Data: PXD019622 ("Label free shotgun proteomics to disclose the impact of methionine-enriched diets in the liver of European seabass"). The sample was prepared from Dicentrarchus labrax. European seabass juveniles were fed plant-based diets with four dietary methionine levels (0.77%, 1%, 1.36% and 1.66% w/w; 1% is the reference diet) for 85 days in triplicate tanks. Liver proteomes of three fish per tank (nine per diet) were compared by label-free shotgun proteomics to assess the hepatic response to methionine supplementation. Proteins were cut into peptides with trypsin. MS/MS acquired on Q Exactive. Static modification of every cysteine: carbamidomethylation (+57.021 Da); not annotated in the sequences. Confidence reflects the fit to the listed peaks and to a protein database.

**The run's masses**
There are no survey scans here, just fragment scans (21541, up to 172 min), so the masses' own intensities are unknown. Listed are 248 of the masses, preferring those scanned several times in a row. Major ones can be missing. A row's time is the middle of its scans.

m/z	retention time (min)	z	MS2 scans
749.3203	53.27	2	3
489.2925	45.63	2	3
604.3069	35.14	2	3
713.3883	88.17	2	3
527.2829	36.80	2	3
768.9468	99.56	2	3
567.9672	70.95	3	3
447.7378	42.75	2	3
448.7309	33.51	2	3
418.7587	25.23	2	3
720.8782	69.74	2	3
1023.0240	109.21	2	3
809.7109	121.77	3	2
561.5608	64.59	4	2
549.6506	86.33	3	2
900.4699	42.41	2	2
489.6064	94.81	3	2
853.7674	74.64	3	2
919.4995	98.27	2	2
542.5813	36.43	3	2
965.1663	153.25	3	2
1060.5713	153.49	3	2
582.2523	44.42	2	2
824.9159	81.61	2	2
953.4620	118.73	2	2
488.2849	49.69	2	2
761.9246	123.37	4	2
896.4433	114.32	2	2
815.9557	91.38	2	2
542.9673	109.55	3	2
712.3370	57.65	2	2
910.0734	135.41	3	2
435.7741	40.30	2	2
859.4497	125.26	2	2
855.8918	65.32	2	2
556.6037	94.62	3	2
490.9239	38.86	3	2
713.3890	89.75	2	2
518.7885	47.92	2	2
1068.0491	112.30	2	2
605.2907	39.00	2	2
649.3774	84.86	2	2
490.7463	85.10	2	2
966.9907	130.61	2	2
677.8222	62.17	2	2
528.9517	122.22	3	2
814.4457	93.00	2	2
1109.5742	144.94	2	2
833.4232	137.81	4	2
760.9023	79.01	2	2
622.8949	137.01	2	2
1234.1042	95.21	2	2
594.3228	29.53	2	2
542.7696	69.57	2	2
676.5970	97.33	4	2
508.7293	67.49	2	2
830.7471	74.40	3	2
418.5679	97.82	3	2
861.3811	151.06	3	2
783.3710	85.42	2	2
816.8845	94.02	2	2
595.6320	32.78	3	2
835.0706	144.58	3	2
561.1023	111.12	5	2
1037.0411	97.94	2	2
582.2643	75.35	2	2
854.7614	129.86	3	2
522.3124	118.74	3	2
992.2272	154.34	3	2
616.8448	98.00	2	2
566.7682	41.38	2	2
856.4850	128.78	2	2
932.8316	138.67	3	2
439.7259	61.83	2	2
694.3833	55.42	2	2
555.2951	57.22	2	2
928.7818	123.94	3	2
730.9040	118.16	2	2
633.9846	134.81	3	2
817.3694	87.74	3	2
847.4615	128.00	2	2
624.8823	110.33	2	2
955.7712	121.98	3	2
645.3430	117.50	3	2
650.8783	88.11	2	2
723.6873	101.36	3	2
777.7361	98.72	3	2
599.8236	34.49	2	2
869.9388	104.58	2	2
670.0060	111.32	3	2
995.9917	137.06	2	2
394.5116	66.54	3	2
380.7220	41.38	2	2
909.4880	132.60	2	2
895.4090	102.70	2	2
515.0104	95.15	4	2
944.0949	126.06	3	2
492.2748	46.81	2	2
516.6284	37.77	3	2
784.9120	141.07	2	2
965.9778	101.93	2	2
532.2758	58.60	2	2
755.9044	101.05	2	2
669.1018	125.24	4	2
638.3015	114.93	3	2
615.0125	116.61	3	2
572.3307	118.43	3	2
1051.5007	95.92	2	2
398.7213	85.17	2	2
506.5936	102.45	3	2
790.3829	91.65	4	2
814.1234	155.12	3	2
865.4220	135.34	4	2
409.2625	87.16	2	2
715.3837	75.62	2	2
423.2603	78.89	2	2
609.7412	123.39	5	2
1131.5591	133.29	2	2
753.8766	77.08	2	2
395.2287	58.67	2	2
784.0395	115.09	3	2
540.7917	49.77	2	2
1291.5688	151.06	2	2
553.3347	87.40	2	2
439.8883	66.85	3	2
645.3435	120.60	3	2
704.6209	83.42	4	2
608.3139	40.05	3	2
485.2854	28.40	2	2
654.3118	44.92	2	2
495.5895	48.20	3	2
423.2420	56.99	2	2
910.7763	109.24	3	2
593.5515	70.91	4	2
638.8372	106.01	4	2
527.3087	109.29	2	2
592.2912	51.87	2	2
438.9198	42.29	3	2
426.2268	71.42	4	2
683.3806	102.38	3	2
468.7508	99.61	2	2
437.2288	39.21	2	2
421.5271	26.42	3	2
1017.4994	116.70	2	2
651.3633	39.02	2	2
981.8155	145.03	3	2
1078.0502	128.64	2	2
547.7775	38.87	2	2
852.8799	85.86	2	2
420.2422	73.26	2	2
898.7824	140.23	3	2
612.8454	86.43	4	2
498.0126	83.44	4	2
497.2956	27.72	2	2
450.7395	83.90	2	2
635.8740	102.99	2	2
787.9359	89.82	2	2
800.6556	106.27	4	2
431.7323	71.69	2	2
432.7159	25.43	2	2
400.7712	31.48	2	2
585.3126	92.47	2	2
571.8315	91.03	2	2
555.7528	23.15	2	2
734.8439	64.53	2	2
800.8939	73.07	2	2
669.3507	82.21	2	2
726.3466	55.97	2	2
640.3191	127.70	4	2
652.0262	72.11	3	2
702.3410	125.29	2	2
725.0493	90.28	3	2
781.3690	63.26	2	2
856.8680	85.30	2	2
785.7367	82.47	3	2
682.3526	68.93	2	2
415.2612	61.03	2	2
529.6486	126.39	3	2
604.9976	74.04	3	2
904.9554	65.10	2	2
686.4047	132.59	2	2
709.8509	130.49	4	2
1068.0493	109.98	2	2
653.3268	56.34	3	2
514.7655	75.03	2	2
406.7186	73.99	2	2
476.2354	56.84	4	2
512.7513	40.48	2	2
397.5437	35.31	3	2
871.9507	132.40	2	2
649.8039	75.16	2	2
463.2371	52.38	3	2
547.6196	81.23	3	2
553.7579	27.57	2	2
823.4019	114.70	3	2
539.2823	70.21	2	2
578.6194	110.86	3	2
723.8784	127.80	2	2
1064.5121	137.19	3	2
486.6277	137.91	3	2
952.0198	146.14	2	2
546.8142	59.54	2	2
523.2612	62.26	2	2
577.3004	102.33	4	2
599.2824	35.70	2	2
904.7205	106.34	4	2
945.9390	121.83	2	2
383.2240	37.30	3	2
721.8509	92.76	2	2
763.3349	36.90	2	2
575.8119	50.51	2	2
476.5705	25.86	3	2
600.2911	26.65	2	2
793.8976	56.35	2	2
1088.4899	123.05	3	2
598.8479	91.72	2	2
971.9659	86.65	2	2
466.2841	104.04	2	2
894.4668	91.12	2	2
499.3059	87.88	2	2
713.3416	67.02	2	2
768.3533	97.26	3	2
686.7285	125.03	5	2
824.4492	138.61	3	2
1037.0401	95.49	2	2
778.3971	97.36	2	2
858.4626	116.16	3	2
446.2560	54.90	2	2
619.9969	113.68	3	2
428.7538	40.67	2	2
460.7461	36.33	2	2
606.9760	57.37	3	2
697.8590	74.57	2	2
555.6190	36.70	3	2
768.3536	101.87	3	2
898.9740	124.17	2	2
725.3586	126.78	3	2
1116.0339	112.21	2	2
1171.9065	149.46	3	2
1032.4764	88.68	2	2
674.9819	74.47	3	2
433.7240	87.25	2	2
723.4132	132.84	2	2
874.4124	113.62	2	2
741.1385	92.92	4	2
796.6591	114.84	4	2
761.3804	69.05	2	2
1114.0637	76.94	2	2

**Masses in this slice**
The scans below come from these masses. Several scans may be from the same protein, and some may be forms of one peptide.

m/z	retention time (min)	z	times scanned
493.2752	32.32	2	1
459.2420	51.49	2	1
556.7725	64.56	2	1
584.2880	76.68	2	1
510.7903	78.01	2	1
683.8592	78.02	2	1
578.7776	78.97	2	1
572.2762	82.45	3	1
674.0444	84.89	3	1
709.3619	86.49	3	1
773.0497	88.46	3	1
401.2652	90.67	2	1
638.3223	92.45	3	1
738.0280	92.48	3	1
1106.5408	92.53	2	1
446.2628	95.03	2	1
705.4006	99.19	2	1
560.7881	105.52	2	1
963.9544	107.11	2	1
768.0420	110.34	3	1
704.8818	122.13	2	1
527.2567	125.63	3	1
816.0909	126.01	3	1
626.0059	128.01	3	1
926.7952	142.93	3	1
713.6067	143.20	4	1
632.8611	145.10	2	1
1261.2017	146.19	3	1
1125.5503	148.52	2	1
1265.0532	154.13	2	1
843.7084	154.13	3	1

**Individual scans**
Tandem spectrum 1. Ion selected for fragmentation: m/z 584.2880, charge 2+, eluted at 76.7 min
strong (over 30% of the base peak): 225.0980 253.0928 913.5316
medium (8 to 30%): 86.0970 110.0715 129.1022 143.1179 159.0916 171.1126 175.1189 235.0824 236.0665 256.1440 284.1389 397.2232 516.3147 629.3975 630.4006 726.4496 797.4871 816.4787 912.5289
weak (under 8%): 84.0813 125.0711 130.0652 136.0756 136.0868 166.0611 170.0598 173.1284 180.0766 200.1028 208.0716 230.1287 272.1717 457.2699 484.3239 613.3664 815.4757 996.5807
Ions assigned: 129.10 [y1-18]; 230.13 [a2]; 84.08 [immonium K-17]; 86.10 [immonium L/I]; 136.08 [immonium Y]; 159.09 [immonium W]
Potential peptides:
#1 WASLVEDYGK: 0.60
Protein: 26S proteasome non-ATPase regulatory subunit 12 (psmd12, A0A8C4HCX3), if the peptide is right

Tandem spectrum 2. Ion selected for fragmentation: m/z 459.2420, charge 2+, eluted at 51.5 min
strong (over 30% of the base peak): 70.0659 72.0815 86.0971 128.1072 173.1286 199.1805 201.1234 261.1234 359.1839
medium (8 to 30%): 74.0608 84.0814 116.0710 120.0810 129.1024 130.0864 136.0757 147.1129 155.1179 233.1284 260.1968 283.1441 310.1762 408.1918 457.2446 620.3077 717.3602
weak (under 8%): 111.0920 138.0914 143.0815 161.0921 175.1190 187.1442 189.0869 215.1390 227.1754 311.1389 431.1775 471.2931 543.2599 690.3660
Ions assigned: 147.11 [y1]; 310.18 [y2]; 457.24 [y3]; 620.31 [y4]; 717.36 [y5]; 359.18 [y5^2]; 201.12 [b2]; 129.10 [y1-18]; 130.09 [y1-17]; 173.13 [a2]; 233.13 [internal PY-28]; 261.12 [internal PY]; 283.14 [internal YF-28]; 311.14 [internal YF]; 408.19 [internal PYF]; 70.07 [immonium P]; 72.08 [immonium V]; 74.06 [immonium T]; 84.08 [immonium K-17]; 120.08 [immonium F]; 136.08 [immonium Y]
Potential peptides:
#1 VTPYFYK: 0.99
Protein: Glutathione S-transferase omega (LOC127349731, A0A8C4HHN9)

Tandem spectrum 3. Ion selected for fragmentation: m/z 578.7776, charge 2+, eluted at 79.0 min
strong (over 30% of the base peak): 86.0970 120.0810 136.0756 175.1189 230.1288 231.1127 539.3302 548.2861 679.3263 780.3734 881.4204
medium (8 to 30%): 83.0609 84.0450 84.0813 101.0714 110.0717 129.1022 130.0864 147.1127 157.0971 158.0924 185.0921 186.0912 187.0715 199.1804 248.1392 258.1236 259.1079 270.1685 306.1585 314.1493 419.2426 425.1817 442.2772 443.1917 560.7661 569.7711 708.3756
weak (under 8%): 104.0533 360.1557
Ions assigned: 175.12 [y1]; 306.16 [y2]; 419.24 [y3]; 548.29 [y4]; 679.33 [y5]; 780.37 [y6]; 881.42 [y7]; 158.09 [y1-17]; 258.12 [b2-18]; 259.11 [b2-17]; 360.16 [b3-17]; 101.07 [a1]; 248.14 [a2]; 569.77 [p-18^2]; 84.05 [immonium E-18]; 86.10 [immonium L/I]; 104.05 [immonium M]; 120.08 [immonium F]
Potential peptides:
#1 QFTTMELMR: 0.99
Protein: 26S proteasome non-ATPase regulatory subunit 12 (psmd12, A0A8C4HCX3)

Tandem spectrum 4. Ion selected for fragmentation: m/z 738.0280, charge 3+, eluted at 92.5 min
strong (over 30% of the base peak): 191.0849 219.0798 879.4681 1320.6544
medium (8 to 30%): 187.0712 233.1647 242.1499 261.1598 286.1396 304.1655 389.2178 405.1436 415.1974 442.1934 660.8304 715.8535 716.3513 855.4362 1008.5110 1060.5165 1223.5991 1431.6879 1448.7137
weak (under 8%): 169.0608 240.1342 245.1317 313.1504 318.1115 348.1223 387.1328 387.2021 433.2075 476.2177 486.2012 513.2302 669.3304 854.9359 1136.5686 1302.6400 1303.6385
Ions assigned: 513.23 [y4]; 669.33 [y5]; 879.47 [y7]; 1008.51 [y8]; 1136.57 [y9]; 1223.60 [y10]; 1320.65 [y11]; 660.83 [y11^2]; 1448.71 [y12]; 854.94 [y14^2]; 219.08 [b2]; 348.12 [b3]; 405.14 [b4]; 1302.64 [y11-18]; 1303.64 [y11-17]; 1431.69 [y12-17]; 715.85 [y12-18^2]; 716.35 [y12-17^2]; 387.13 [b4-18]; 486.20 [b5-18]; 191.08 [a2]; 169.06 [internal EG-18]; 187.07 [internal EG]; 233.16 [internal FI-28]; 242.15 [internal IQ]; 261.16 [internal FI]; 286.14 [internal EGV]; 304.17 [internal GVF]; 313.15 [internal QPS]; 318.11 [internal MEG]; 389.22 [internal FIQ]; 433.21 [internal EGVF]; 442.19 [internal PSQE]; 855.44 [y14^2+i]
Potential peptides:
#1 SMEGVFIQPSQEPLRHDEL: 0.99
Protein: MIR domain-containing protein (sdf2l1, A0A8C4IP12)

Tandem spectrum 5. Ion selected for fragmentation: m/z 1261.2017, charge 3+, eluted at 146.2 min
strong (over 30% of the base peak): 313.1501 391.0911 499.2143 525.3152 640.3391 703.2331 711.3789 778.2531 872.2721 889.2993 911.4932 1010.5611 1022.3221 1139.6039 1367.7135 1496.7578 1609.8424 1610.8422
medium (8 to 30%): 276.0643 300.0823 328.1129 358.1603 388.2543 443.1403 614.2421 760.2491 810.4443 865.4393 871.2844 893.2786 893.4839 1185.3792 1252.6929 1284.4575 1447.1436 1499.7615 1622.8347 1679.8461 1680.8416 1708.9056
Ions assigned: 388.25 [y3]; 525.32 [y4]; 640.34 [y5]; 711.38 [y6]; 810.44 [y7]; 911.49 [y8]; 1010.56 [y9]; 1139.60 [y10]; 1252.69 [y11]; 1367.71 [y12]; 1496.76 [y13]; 1609.84 [y14]; 1708.91 [y15]; 1447.14 [y25^2]; 276.06 [b2]; 391.09 [b3]; 703.23 [b6]; 760.25 [b7]; 889.30 [b8]; 893.48 [y8-18]; 871.28 [b8-18]; 872.27 [b8-17]; 313.15 [internal PNT]; 328.11 [internal PDD]; 358.16 [internal LED]; 443.14 [internal PDDD]; 499.21 [internal PNTGE]; 1610.84 [y14+i]
Potential peptides:
#1 DCDPNTGEPDDDGYDDEYVLEDLEVTVADHIQK: 0.99
Protein: Coatomer subunit gamma (copg2, A0A8C4I4I6)

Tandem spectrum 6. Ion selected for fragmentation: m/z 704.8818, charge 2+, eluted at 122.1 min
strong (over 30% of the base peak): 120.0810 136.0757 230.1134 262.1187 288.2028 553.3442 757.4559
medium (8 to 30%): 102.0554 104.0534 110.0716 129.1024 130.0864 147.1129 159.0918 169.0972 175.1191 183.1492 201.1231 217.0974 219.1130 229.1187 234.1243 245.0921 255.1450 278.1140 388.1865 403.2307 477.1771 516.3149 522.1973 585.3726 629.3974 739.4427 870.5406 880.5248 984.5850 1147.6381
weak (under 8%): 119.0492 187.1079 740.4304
Ions assigned: 175.12 [y1]; 288.20 [y2]; 403.23 [y3]; 516.31 [y4]; 629.40 [y5]; 757.46 [y6]; 870.54 [y7]; 984.59 [y8]; 1147.64 [y9]; 262.12 [b2]; 739.44 [y6-18]; 740.43 [y6-17]; 245.09 [b2-17]; 522.20 [b4-17]; 234.12 [a2]; 201.12 [internal LD-28]; 229.12 [internal LD]; 278.11 [internal NY]; 120.08 [immonium F]; 136.08 [immonium Y]
Potential peptides:
#1 FNYNIQILDLR: 0.99
Protein: Protein phosphatase 1 regulatory subunit 37 (ppp1r37, A0A8C4DBQ9)

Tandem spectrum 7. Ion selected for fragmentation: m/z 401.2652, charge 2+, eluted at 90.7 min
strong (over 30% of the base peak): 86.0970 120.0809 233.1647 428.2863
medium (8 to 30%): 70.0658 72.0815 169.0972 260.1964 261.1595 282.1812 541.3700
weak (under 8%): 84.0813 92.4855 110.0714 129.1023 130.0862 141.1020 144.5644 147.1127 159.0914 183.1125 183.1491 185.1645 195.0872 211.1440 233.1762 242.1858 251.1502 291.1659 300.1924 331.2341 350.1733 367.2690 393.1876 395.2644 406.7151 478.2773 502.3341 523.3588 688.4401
Ions assigned: 147.11 [y1]; 260.20 [y2]; 331.23 [y3]; 428.29 [y4]; 541.37 [y5]; 688.44 [y6]; 261.16 [b2]; 129.10 [y1-18]; 130.09 [y1-17]; 242.19 [y2-18]; 233.16 [a2]; 141.10 [internal PA-28]; 169.10 [internal PA]; 183.15 [internal LP-28]; 211.14 [internal LP]; 282.18 [internal LPA]; 395.26 [internal LPAL]; 70.07 [immonium P]; 84.08 [immonium K-17]; 86.10 [immonium L/I]; 120.08 [immonium F]
Potential peptides:
#1 LFLPALK: 0.99
Protein: S-acyl fatty acid synthase thioesterase, medium chain (olah, A0A8P4KIP6)

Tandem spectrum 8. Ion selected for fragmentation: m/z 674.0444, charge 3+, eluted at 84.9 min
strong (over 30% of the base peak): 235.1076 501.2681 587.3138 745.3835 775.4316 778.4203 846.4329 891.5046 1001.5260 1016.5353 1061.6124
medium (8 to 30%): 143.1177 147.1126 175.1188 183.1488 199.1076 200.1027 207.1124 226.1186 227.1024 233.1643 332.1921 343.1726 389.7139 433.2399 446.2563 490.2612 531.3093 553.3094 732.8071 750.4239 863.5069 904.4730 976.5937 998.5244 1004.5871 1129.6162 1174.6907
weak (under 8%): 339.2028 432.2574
Ions assigned: 147.11 [y1]; 332.19 [y4]; 433.24 [y5]; 490.26 [y6]; 587.31 [y7]; 745.38 [y9]; 846.43 [y10]; 1016.54 [y12]; 1129.62 [y13]; 343.17 [b3]; 553.31 [b5]; 778.42 [b7]; 389.71 [b7^2]; 891.50 [b8]; 446.26 [b8^2]; 1004.59 [b9]; 1061.61 [b10]; 531.31 [b10^2]; 1174.69 [b11]; 998.52 [y12-18]; 750.42 [a7]; 863.51 [a8]; 976.59 [a9]; 226.12 [internal PQ]; 339.20 [internal LPQ]
Potential peptides:
#1 GERPLPQILGLTASPGTGGAK: 0.99
Protein: RNA helicase (dhx58, A0A8C4NUI7)

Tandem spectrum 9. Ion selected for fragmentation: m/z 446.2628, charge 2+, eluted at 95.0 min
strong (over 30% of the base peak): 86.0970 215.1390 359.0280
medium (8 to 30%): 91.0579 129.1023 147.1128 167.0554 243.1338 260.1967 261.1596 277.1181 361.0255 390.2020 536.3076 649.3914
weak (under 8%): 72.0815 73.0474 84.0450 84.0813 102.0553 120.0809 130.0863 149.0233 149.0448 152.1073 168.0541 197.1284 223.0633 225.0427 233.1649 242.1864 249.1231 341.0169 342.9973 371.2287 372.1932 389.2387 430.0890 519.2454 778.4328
Ions assigned: 147.11 [y1]; 260.20 [y2]; 389.24 [y3]; 536.31 [y4]; 649.39 [y5]; 778.43 [y6]; 243.13 [b2]; 129.10 [y1-18]; 130.09 [y1-17]; 242.19 [y2-18]; 371.23 [y3-18]; 215.14 [a2]; 233.16 [internal IF-28]; 249.12 [internal FE-28]; 261.16 [internal IF]; 277.12 [internal FE]; 372.19 [internal EIF-18]; 390.20 [internal EIF]; 519.25 [internal EIFE]; 84.05 [immonium E-18]; 84.08 [immonium K-17]; 86.10 [immonium L/I]; 102.06 [immonium E]; 120.08 [immonium F]
Potential peptides:
#1 LEIFELK: 0.99
Protein: Glutathione S-transferase omega (LOC127349731, A0A8C4HHN9)

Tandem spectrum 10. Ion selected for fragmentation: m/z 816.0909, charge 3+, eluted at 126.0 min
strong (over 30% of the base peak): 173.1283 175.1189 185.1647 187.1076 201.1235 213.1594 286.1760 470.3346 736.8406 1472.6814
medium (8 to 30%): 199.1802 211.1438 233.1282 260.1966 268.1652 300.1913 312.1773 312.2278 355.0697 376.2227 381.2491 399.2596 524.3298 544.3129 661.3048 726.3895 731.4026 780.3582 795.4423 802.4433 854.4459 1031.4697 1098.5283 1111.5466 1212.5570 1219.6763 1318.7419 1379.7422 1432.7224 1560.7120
Ions assigned: 175.12 [y1]; 312.18 [y2]; 524.33 [y4]; 726.39 [y6]; 854.45 [y7]; 1212.56 [y10]; 1472.68 [y12]; 736.84 [y12^2]; 780.36 [y13^2]; 187.11 [b2]; 286.18 [b3]; 399.26 [b4]; 268.17 [b3-18]; 381.25 [b4-18]; 544.31 [b5-18]; 173.13 [internal LS-28]; 185.16 [internal VL-28]; 201.12 [internal LS]; 213.16 [internal VL]; 312.23 [internal VVL]; 376.22 [internal VLY]
Potential peptides:
#1 SVVLYVILSPYDNEQSDLVHR: 0.99
Protein: 26S proteasome non-ATPase regulatory subunit 12 (psmd12, A0A8C4HCX3)

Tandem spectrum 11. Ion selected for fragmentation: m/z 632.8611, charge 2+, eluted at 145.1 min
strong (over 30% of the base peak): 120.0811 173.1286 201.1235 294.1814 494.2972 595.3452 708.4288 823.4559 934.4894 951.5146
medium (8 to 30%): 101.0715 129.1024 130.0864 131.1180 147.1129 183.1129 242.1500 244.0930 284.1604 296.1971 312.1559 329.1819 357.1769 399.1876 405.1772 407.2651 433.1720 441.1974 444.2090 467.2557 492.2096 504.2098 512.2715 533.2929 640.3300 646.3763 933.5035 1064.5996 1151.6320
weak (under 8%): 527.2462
Ions assigned: 147.11 [y1]; 294.18 [y2]; 407.27 [y3]; 494.30 [y4]; 595.35 [y5]; 708.43 [y6]; 823.46 [y7]; 951.51 [y8]; 1064.60 [y9]; 1151.63 [y10]; 201.12 [b2]; 129.10 [y1-18]; 130.09 [y1-17]; 933.50 [y8-18]; 934.49 [y8-17]; 467.26 [y8-18^2]; 183.11 [b2-18]; 296.20 [b3-18]; 173.13 [a2]; 242.15 [internal IQ]; 244.09 [internal QD]; 329.18 [internal SIQ]; 357.18 [internal IQD]; 444.21 [internal SIQD]; 101.07 [immonium Q]; 120.08 [immonium F]
Potential peptides:
#1 ISIQDITSLFK: 0.99
Protein: Caspase-6 (LOC127355418, A0A8C4EN58)

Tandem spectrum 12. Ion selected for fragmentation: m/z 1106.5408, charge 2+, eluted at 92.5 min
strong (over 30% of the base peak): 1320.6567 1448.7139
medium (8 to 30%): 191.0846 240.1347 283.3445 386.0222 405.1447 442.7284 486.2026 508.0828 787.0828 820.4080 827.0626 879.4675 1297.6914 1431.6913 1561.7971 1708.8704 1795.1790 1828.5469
Same neutral mass as scan 4, at another charge and at about the same time. The peaks in common include that scan's b4, y7, y11 and y12.
Ions assigned: 879.47 [y7]; 1320.66 [y11]; 1448.71 [y12]; 1561.80 [y13]; 1708.87 [y14]; 405.14 [b4]; 1431.69 [y12-17]; 486.20 [b5-18]; 191.08 [a2]
Potential peptides:
#1 SMEGVFIQPSQEPLRHDEL: 0.90
Protein: MIR domain-containing protein (sdf2l1, A0A8C4IP12)

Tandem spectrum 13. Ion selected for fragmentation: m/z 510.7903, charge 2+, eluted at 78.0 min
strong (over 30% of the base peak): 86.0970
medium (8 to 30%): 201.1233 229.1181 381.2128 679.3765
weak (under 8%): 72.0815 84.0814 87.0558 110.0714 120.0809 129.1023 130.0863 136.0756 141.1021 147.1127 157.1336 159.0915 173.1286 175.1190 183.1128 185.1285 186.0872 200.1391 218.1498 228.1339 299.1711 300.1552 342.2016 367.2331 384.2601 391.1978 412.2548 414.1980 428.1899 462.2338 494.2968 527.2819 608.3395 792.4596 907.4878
Ions assigned: 147.11 [y1]; 218.15 [y2]; 381.21 [y3]; 494.30 [y4]; 608.34 [y5]; 679.38 [y6]; 792.46 [y7]; 907.49 [y8]; 229.12 [b2]; 342.20 [b3]; 527.28 [b5]; 129.10 [y1-18]; 130.09 [y1-17]; 200.14 [y2-18]; 201.12 [a2]; 157.13 [internal LA-28]; 185.13 [internal LA]; 186.09 [internal AN]; 228.13 [internal NI]; 299.17 [internal LAN]; 300.16 [internal DLA]; 391.20 [internal NIY]; 412.25 [internal LANI]; 414.20 [internal DLAN]; 462.23 [internal ANIY]; 84.08 [immonium K-17]; 86.10 [immonium L/I]; 87.06 [immonium N]; 136.08 [immonium Y]
Potential peptides:
#1 IDLANIYAK: 0.99
Protein: Interferon-induced protein with tetratricopeptide repeats 1-like (A0A8C4E7B8)

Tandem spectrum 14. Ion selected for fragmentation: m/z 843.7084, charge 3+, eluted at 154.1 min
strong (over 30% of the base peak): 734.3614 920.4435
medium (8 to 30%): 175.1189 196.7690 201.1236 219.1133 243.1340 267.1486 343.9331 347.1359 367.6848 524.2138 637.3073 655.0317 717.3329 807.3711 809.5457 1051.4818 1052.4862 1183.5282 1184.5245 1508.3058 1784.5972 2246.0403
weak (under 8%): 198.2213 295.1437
Ions assigned: 175.12 [y1]; 637.31 [y4]; 734.36 [y5]; 367.68 [y5^2]; 920.44 [y6]; 1051.48 [y7]; 295.14 [b2]; 524.21 [b5]; 1184.52 [b11]; 717.33 [y5-17]; 807.37 [b8-18]; 267.15 [a2]; 201.12 [internal SI]; 1052.49 [y7+i]
Potential peptides:
#1 FFGGDSITMIDYMMWPWFER: 0.90
Protein: Glutathione S-transferase omega (LOC127349731, A0A8C4HHN9)

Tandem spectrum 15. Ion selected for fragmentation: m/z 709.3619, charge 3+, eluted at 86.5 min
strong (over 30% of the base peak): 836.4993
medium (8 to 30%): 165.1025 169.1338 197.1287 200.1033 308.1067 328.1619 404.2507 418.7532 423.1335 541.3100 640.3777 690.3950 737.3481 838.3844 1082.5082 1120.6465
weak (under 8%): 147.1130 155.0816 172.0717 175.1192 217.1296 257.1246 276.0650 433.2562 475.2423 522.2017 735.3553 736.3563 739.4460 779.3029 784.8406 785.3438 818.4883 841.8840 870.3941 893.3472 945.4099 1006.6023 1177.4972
Ions assigned: 147.11 [y1]; 404.25 [y4]; 541.31 [y5]; 640.38 [y6]; 739.45 [y7]; 836.50 [y8]; 418.75 [y8^2]; 1006.60 [y10]; 1120.65 [y11]; 308.11 [b2]; 423.13 [b3]; 522.20 [b4]; 779.30 [b6]; 893.35 [b7]; 1177.50 [b10]; 818.49 [y8-18]; 169.13 [internal PV-28]; 172.07 [internal NG]; 197.13 [internal PV]; 276.07 [internal CD]; 433.26 [internal PVVH]
Potential peptides:
#1 FCDVEQNLNGIPVVHSGLK: 0.99
Protein: Uricase (uox, A0A8C4IAE6)

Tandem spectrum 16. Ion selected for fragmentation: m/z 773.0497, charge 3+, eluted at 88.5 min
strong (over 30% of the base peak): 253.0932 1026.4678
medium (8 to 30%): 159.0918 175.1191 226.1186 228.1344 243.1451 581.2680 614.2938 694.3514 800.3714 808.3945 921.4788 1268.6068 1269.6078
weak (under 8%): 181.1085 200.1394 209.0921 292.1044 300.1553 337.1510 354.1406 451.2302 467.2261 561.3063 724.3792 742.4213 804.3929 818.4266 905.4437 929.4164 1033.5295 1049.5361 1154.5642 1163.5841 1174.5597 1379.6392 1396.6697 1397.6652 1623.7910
Ions assigned: 175.12 [y1]; 451.23 [y3]; 226.12 [y3^2]; 614.29 [y4]; 800.37 [y5]; 929.42 [y6]; 1026.47 [y7]; 1154.56 [y8]; 1268.61 [y9]; 1396.67 [y10]; 1623.79 [y12]; 253.09 [b2]; 354.14 [b3]; 467.23 [b4]; 581.27 [b5]; 694.35 [b6]; 808.39 [b7]; 921.48 [b8]; 1049.54 [b9]; 1163.58 [b10]; 1379.64 [y10-17]; 200.14 [internal IN-28]; 228.13 [internal IN]; 243.15 [internal NK]; 159.09 [immonium W]; 1269.61 [y9+i]; 1397.67 [y10+i]
Potential peptides:
#1 HDTININLQNKPEWYFER: 0.99
Protein: Glutathione S-transferase omega (LOC127349731, A0A8C4HHN9)

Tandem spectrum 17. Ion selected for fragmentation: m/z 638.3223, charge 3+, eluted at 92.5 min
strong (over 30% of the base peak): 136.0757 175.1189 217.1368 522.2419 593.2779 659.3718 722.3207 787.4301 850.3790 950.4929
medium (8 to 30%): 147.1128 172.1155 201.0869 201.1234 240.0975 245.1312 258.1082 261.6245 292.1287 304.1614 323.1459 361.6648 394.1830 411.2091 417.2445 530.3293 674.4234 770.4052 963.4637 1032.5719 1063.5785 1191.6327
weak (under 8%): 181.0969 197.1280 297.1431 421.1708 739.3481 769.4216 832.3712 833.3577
Ions assigned: 175.12 [y1]; 304.16 [y2]; 417.24 [y3]; 530.33 [y4]; 659.37 [y5]; 787.43 [y6]; 950.49 [y7]; 1063.58 [y8]; 1191.63 [y9]; 323.15 [b3]; 394.18 [b4]; 522.24 [b5]; 261.62 [b5^2]; 593.28 [b6]; 297.14 [b6^2]; 722.32 [b7]; 361.66 [b7^2]; 850.38 [b8]; 963.46 [b9]; 769.42 [y6-18]; 770.41 [y6-17]; 832.37 [b8-18]; 833.36 [b8-17]; 201.09 [internal AE]; 240.10 [internal EQ-18]; 258.11 [internal EQ]; 292.13 [internal YQ]; 421.17 [internal YQE]; 136.08 [immonium Y]
Potential peptides:
#1 HGQAQAEQIYQELLER: 0.99
Protein: Interferon-induced protein with tetratricopeptide repeats 1-like (A0A8C4E7B8)

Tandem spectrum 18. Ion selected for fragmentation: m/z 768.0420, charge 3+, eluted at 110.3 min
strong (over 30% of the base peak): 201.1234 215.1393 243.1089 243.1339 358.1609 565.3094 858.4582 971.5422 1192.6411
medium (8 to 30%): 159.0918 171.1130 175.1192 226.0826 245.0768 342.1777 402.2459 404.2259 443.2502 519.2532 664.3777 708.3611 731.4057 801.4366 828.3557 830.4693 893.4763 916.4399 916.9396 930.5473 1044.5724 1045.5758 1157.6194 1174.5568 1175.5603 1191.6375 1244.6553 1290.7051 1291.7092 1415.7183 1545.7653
Ions assigned: 175.12 [y1]; 402.25 [y3]; 565.31 [y4]; 664.38 [y5]; 801.44 [y6]; 858.46 [y7]; 971.54 [y8]; 1157.62 [y9]; 1244.66 [y10]; 1415.72 [y12]; 708.36 [y12^2]; 916.44 [y16^2]; 243.13 [b2]; 358.16 [b3]; 215.14 [a2]; 171.11 [internal IG]; 245.08 [internal ED]; 159.09 [immonium W]; 916.94 [y16^2+i]
Potential peptides:
#1 LEDIGTEEGNSWLGHVYNLR: 0.99
Protein: Interferon-induced protein with tetratricopeptide repeats 1-like (A0A8C4E7B8)

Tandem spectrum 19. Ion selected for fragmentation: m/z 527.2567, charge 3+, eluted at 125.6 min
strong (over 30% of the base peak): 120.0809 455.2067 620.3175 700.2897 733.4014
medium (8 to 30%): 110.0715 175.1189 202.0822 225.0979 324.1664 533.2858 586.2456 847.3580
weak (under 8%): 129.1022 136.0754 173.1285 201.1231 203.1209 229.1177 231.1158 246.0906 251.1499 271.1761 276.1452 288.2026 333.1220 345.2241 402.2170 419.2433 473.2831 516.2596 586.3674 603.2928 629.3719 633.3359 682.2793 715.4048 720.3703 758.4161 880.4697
Ions assigned: 175.12 [y1]; 288.20 [y2]; 419.24 [y3]; 533.29 [y4]; 620.32 [y5]; 733.40 [y6]; 880.47 [y7]; 225.10 [b2]; 324.17 [b3]; 455.21 [b4]; 586.25 [b5]; 700.29 [b6]; 847.36 [b7]; 271.18 [y2-17]; 402.22 [y3-17]; 516.26 [y4-17]; 603.29 [y5-17]; 682.28 [b6-18]; 173.13 [internal LS-28]; 201.12 [internal LS]; 202.08 [internal SN]; 203.12 [internal VM-28]; 231.12 [internal VM]; 246.09 [internal MN]; 333.12 [internal SNM]; 110.07 [immonium H]; 120.08 [immonium F]
Potential peptides:
#1 HSVMMNFLSNMLR: 0.99
Protein: Coatomer subunit gamma (copg2, A0A8C4I4I6)

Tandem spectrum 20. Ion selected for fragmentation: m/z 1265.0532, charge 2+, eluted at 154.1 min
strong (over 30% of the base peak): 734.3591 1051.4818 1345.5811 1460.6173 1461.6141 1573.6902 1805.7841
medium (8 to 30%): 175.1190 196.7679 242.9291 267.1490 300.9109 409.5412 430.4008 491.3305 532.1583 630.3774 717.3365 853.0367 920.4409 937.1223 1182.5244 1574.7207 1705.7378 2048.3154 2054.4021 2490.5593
Same neutral mass as scan 14, in a different charge state and at about the same time. Shared peaks include that scan's y1, y5, y6 and y7.
Ions assigned: 175.12 [y1]; 734.36 [y5]; 920.44 [y6]; 1051.48 [y7]; 1182.52 [y8]; 1345.58 [y9]; 1460.62 [y10]; 1573.69 [y11]; 1805.78 [y13]; 717.34 [y5-17]; 267.15 [a2]; 1461.61 [y10+i]
Potential peptides:
#1 FFGGDSITMIDYMMWPWFER: 0.90
Protein: Glutathione S-transferase omega (LOC127349731, A0A8C4HHN9)

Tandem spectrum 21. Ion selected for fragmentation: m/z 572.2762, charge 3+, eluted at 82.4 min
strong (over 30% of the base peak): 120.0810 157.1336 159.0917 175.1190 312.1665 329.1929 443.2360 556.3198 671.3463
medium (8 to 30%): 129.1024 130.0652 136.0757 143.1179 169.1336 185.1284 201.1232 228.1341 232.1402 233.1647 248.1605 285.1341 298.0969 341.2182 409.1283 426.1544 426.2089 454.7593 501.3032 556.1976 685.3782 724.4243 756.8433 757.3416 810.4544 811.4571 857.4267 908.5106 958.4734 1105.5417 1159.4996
Ions assigned: 175.12 [y1]; 232.14 [y2]; 329.19 [y3]; 443.24 [y4]; 556.32 [y5]; 671.35 [y6]; 857.43 [y7]; 958.47 [y8]; 1105.54 [y9]; 185.13 [b2]; 757.34 [b6]; 1159.50 [b9]; 312.17 [y3-17]; 426.21 [y4-17]; 756.84 [y12-18^2]; 157.13 [a2]; 228.13 [internal LN]; 285.13 [internal HF]; 298.10 [internal CH]; 426.15 [internal QCH]; 120.08 [immonium F]; 159.09 [immonium W]
Potential peptides:
#1 ALQCHFTWDLNPGR: 0.99
Protein: Interferon-induced protein with tetratricopeptide repeats 1-like (A0A8C4E7B8)

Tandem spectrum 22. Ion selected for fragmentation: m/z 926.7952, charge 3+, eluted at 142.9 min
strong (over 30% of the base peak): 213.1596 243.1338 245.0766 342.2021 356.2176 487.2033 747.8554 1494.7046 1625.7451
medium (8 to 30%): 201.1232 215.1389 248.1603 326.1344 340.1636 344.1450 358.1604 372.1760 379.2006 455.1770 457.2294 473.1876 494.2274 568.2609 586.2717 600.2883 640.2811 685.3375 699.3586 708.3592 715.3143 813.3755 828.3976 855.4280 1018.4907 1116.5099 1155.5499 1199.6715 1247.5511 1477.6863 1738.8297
Ions assigned: 248.16 [y2]; 379.20 [y3]; 494.23 [y4]; 708.36 [y6]; 855.43 [y7]; 1018.49 [y8]; 1155.55 [y9]; 1494.70 [y12]; 747.86 [y12^2]; 1625.75 [y13]; 813.38 [y13^2]; 1738.83 [y14]; 213.16 [b2]; 342.20 [b3]; 685.34 [b6]; 1477.69 [y12-17]; 215.14 [internal TI]; 243.13 [internal LE]; 245.08 [internal DE]; 326.13 [internal EVD-18]; 340.16 [internal PNQ]; 344.15 [internal EVD]; 356.22 [internal IEI]; 358.16 [internal DEI]; 372.18 [internal EIE]; 457.23 [internal LEVD]; 473.19 [internal EVDE]; 487.20 [internal DEIE]; 640.28 [internal PNQHY]
Potential peptides:
#1 VLEVDEIEIIMPNQHYFTIDMTK: 0.99
Protein: Uricase (uox, A0A8C4IAE6)

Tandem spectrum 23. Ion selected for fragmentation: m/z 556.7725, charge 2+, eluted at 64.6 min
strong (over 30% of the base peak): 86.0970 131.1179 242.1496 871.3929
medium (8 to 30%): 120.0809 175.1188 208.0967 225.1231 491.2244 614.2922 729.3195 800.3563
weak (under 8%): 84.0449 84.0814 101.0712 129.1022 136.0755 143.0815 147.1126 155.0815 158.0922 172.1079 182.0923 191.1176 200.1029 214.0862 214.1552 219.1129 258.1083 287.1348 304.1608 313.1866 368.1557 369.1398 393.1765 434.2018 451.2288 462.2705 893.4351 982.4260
Ions assigned: 175.12 [y1]; 304.16 [y2]; 451.23 [y3]; 614.29 [y4]; 729.32 [y5]; 800.36 [y6]; 871.39 [y7]; 242.15 [b2]; 313.19 [b3]; 158.09 [y1-17]; 287.13 [y2-17]; 434.20 [y3-17]; 982.43 [y8-17]; 491.22 [y8-18^2]; 225.12 [b2-17]; 214.16 [a2]; 143.08 [internal AA]; 172.11 [internal QA-28]; 200.10 [internal QA]; 258.11 [internal AAD]; 84.04 [immonium E-18]; 86.10 [immonium L/I]; 101.07 [immonium Q]; 120.08 [immonium F]; 136.08 [immonium Y]
Potential peptides:
#1 LQAADYFER: 0.99
Protein: Interferon-induced protein with tetratricopeptide repeats 1-like (A0A8C4E7B8)

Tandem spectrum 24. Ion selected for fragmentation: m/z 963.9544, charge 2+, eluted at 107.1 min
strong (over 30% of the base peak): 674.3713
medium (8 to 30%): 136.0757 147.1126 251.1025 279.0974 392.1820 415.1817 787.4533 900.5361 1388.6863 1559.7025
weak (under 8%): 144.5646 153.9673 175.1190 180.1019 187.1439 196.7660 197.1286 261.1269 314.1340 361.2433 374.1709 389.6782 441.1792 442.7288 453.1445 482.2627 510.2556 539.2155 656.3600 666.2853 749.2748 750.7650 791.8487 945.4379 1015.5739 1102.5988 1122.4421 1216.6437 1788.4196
Ions assigned: 147.11 [y1]; 361.24 [y3]; 674.37 [y6]; 787.45 [y7]; 900.54 [y8]; 1015.57 [y9]; 1102.60 [y10]; 1216.64 [y11]; 1388.69 [y13]; 279.10 [b2]; 392.18 [b3]; 539.22 [b4]; 656.36 [y6-18]; 374.17 [b3-18]; 1122.44 [b10-18]; 251.10 [a2]; 261.13 [internal LM[Oxidation]]; 314.13 [internal PTD]; 415.18 [internal PTDT]; 136.08 [immonium Y]
Potential peptides:
#1 DYLM[Oxidation]GDNSDIIPTDTIK: 0.99
Protein: Uricase (uox, A0A8C4IAE6)

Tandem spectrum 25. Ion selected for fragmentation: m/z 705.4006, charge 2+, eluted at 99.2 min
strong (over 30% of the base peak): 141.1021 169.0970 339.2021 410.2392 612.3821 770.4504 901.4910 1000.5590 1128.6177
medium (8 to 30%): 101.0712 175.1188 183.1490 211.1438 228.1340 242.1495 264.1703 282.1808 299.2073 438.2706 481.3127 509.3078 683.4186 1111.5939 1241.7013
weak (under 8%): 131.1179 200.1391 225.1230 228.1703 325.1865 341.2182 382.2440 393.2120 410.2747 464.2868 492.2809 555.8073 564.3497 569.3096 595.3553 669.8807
Ions assigned: no assignments
Potential peptides: no confident match

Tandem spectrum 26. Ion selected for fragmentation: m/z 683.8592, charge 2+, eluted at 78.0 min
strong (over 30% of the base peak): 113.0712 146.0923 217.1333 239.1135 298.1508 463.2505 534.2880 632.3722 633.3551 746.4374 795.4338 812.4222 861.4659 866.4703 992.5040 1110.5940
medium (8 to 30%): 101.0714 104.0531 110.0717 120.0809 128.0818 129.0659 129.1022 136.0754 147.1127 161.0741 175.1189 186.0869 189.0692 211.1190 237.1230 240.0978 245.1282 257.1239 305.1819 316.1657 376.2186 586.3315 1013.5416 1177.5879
Ions assigned: 175.12 [y1]; 632.37 [y6]; 795.43 [y7]; 866.47 [y8]; 1013.54 [y9]; 1110.59 [y10]; 257.12 [b2]; 239.11 [b2-18]; 240.10 [b2-17]; 101.07 [a1]; 316.17 [internal PFA]; 120.08 [immonium F]; 136.08 [immonium Y]
Potential peptides:
#1 QQPFAYGSLTVR: 0.99
Protein: 4'-phosphopantetheine phosphatase (pank4, A0A8C4IEZ1)
Likely co-fragmented peptide: GMGGAMDLVASAGTK, charge 2, m/z 683.33; its peaks: 147.11 [y1]; 189.07 [b2]; 305.18 [y3]; 376.22 [y4]; 463.25 [y5]; 534.29 [y6]; 633.36 [y7]; 746.44 [y8]; 861.47 [y9]; 992.50 [y10]; 1177.59 [y13]

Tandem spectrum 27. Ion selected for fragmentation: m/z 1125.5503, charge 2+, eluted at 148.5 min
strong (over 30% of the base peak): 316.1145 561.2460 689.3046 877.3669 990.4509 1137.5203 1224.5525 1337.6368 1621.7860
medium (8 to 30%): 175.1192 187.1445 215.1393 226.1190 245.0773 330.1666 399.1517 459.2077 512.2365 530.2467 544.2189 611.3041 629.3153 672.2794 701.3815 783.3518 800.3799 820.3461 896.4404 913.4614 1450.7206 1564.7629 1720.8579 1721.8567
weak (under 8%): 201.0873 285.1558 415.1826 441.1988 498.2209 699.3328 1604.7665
Ions assigned: 175.12 [y1]; 561.25 [y4]; 689.30 [y5]; 820.35 [y6]; 877.37 [y7]; 990.45 [y8]; 1137.52 [y9]; 1224.55 [y10]; 1337.64 [y11]; 1450.72 [y12]; 1564.76 [y13]; 1621.79 [y14]; 1720.86 [y15]; 215.14 [b2]; 330.17 [b3]; 459.21 [b4]; 530.25 [b5]; 629.32 [b6]; 800.38 [b8]; 913.46 [b9]; 544.22 [y4-17]; 672.28 [y5-17]; 1604.77 [y14-17]; 441.20 [b4-18]; 512.24 [b5-18]; 611.30 [b6-18]; 783.35 [b8-17]; 187.14 [a2]; 201.09 [internal EA]; 226.12 [internal QP]; 245.08 [internal DE]; 285.16 [internal GNI]; 316.11 [internal DEA]; 415.18 [internal DEAV]; 1721.86 [y15+i]
Potential peptides:
#1 TLDEAVGNIISFLGMQPCER: 0.99
Protein: Coatomer subunit gamma (copg2, A0A8C4I4I6)

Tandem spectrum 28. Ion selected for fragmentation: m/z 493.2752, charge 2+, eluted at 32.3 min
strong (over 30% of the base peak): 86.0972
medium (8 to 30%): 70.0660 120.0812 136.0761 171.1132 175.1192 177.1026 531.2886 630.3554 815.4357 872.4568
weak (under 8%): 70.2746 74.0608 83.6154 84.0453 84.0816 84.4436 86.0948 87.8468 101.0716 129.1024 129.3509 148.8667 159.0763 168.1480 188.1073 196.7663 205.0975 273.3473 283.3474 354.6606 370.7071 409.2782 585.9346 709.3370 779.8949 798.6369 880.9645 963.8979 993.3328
Ions assigned: 175.12 [y1]; 531.29 [y4]; 630.36 [y5]; 815.44 [y7]; 872.46 [y8]; 171.11 [b2]; 370.71 [y6-18^2]; 84.05 [immonium E-18]; 86.10 [immonium L/I]; 101.07 [immonium Q]
Potential peptides:
#1 IGGQVNLER: 0.99
Protein: RNA helicase (dhx58, A0A8C4NUI7)

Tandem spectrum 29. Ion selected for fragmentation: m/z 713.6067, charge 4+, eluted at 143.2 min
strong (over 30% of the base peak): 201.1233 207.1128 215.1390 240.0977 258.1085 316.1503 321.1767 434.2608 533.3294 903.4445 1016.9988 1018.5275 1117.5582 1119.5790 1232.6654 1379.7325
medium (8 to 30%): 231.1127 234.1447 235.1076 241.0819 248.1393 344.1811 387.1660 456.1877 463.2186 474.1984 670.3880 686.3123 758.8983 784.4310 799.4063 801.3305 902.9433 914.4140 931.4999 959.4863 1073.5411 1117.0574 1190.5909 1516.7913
Ions assigned: 234.14 [y2]; 321.18 [y3]; 434.26 [y4]; 533.33 [y5]; 670.39 [y6]; 784.43 [y7]; 931.50 [y8]; 1018.53 [y9]; 1119.58 [y10]; 1232.67 [y11]; 1379.73 [y12]; 1516.79 [y13]; 758.90 [y13^2]; 902.94 [y15^2]; 959.49 [y16^2]; 1017.00 [y17^2]; 1073.54 [y18^2]; 1117.06 [y19^2]; 1190.59 [y20^2]; 215.14 [b2]; 344.18 [b3]; 201.12 [internal SL]; 207.11 [internal FS-28]; 235.11 [internal FS]; 240.10 [internal EQ-18]; 258.11 [internal EQ]; 316.15 [internal SLD]; 463.22 [internal FSLD]; 903.44 [y15^2+i]; 1117.56 [y19^2+i]
Potential peptides:
#1 TIEQFSLDICQHFLTSFNHVLSSK: 0.99
Protein: Uricase (uox, A0A8C4IAE6)

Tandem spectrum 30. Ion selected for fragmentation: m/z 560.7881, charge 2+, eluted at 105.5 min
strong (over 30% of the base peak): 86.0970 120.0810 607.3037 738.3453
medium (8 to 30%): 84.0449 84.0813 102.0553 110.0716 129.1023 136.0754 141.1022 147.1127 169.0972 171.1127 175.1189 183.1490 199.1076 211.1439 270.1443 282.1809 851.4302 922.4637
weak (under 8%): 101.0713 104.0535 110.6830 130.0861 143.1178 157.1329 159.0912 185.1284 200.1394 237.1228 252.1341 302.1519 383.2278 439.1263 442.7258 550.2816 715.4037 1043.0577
Ions assigned: 175.12 [y1]; 550.28 [y4]; 607.30 [y5]; 738.35 [y6]; 851.43 [y7]; 922.46 [y8]; 199.11 [b2]; 270.14 [b3]; 383.23 [b4]; 252.13 [b3-18]; 171.11 [a2]; 141.10 [internal PA-28]; 157.13 [internal AL-28]; 169.10 [internal PA]; 185.13 [internal AL]; 282.18 [internal PAL]; 302.15 [internal LMG]; 86.10 [immonium L/I]; 104.05 [immonium M]
Potential peptides:
#1 TPALMGLMMR: 0.99
Protein: Growth hormone inducible transmembrane protein (A0A8C4I9C6)

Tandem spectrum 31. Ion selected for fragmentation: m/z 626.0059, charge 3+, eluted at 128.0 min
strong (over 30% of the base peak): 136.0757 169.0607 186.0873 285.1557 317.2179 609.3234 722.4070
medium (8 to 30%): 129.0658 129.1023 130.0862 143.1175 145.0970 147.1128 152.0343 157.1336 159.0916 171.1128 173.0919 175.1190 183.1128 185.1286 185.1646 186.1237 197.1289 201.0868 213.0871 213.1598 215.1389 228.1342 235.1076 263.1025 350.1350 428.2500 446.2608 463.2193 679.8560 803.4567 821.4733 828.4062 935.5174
Ions assigned: 147.11 [y1]; 317.22 [y3]; 446.26 [y4]; 609.32 [y5]; 722.41 [y6]; 821.47 [y7]; 935.52 [y8]; 186.09 [b2]; 285.16 [b3]; 828.41 [b8]; 129.10 [y1-18]; 130.09 [y1-17]; 428.25 [y4-18]; 169.06 [b2-17]; 143.12 [internal GI-28]; 145.10 [internal TA-28]; 171.11 [internal GI]; 173.09 [internal TA]; 185.16 [internal VL-28]; 197.13 [internal LT-18]; 201.09 [internal AE]; 213.16 [internal VL]; 215.14 [internal LT]; 228.13 [internal QV]; 350.14 [internal YEG]; 463.22 [internal LYEG]; 136.08 [immonium Y]
Potential peptides:
#1 GQVLTAEELNVLYEGIK: 0.99
Protein: Pyridoxal kinase (A0A8C4D901)

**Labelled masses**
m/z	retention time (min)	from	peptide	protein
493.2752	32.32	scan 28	IGGQVNLER	dhx58
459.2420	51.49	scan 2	VTPYFYK	Glutathione S-transferase omega (A0A8C4HHN9)
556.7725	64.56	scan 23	LQAADYFER	Interferon-induced protein with tetratricopeptide repeats 1-like (A0A8C4E7B8)
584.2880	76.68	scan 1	WASLVEDYGK (uncertain)	psmd12, if the peptide is right
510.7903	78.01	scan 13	IDLANIYAK	Interferon-induced protein with tetratricopeptide repeats 1-like (A0A8C4E7B8)
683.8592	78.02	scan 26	QQPFAYGSLTVR	pank4
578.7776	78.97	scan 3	QFTTMELMR	psmd12
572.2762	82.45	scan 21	ALQCHFTWDLNPGR	Interferon-induced protein with tetratricopeptide repeats 1-like (A0A8C4E7B8)
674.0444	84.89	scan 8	GERPLPQILGLTASPGTGGAK	dhx58
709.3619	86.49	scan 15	FCDVEQNLNGIPVVHSGLK	uox
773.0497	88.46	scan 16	HDTININLQNKPEWYFER	Glutathione S-transferase omega (A0A8C4HHN9)
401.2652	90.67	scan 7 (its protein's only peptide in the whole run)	LFLPALK	olah (rests on one peptide)
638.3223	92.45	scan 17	HGQAQAEQIYQELLER	Interferon-induced protein with tetratricopeptide repeats 1-like (A0A8C4E7B8)
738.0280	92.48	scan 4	SMEGVFIQPSQEPLRHDEL	sdf2l1
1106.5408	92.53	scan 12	SMEGVFIQPSQEPLRHDEL	sdf2l1
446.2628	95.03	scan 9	LEIFELK	Glutathione S-transferase omega (A0A8C4HHN9)
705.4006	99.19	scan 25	no label	-
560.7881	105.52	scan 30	TPALMGLMMR	Growth hormone inducible transmembrane protein (A0A8C4I9C6)
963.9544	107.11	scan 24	DYLM[Oxidation]GDNSDIIPTDTIK	uox
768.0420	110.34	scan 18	LEDIGTEEGNSWLGHVYNLR	Interferon-induced protein with tetratricopeptide repeats 1-like (A0A8C4E7B8)
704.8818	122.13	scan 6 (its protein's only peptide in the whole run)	FNYNIQILDLR	ppp1r37 (rests on one peptide)
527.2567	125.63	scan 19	HSVMMNFLSNMLR	copg2
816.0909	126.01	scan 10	SVVLYVILSPYDNEQSDLVHR	psmd12
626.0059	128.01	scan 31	GQVLTAEELNVLYEGIK	Pyridoxal kinase (A0A8C4D901)
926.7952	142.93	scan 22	VLEVDEIEIIMPNQHYFTIDMTK	uox
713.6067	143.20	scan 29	TIEQFSLDICQHFLTSFNHVLSSK	uox
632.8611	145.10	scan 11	ISIQDITSLFK	Caspase-6 (A0A8C4EN58)
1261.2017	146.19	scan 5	DCDPNTGEPDDDGYDDEYVLEDLEVTVADHIQK	copg2
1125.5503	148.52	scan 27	TLDEAVGNIISFLGMQPCER	copg2
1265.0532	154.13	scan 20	FFGGDSITMIDYMMWPWFER	Glutathione S-transferase omega (A0A8C4HHN9)
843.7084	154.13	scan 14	FFGGDSITMIDYMMWPWFER	Glutathione S-transferase omega (A0A8C4HHN9)

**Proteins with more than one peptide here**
- Scans 2, 9, 14, 16 and 20: 4 peptides of Glutathione S-transferase omega (LOC127349731, A0A8C4HHN9). These scans cover residues 47-64, 121-127 and 163-189 of its 239 residues.
- Scans 3 and 10: 2 peptides of 26S proteasome non-ATPase regulatory subunit 12 (psmd12, A0A8C4HCX3). These scans cover residues 269-289 and 308-316 of its 456 residues. Scan 1 may belong here too.
- Scans 5, 19 and 27: 3 peptides of Coatomer subunit gamma (copg2, A0A8C4I4I6). These scans cover residues 444-456, 783-815 and 845-864 of its 923 residues.
- Scans 8 and 28: 2 peptides of RNA helicase (dhx58, A0A8C4NUI7). These scans cover residues 160-180 and 590-598 of its 679 residues.
- Scans 13, 17, 18, 21 and 23: 5 peptides of Interferon-induced protein with tetratricopeptide repeats 1-like (A0A8C4E7B8). These scans cover residues 15-28, 38-57, 156-164, 333-341 and 344-359 of its 436 residues.
- Scans 15, 22, 24 and 29: 4 peptides of Uricase (uox, A0A8C4IAE6). These scans cover residues 51-67, 81-104, 135-153 and 245-267 of its 299 residues.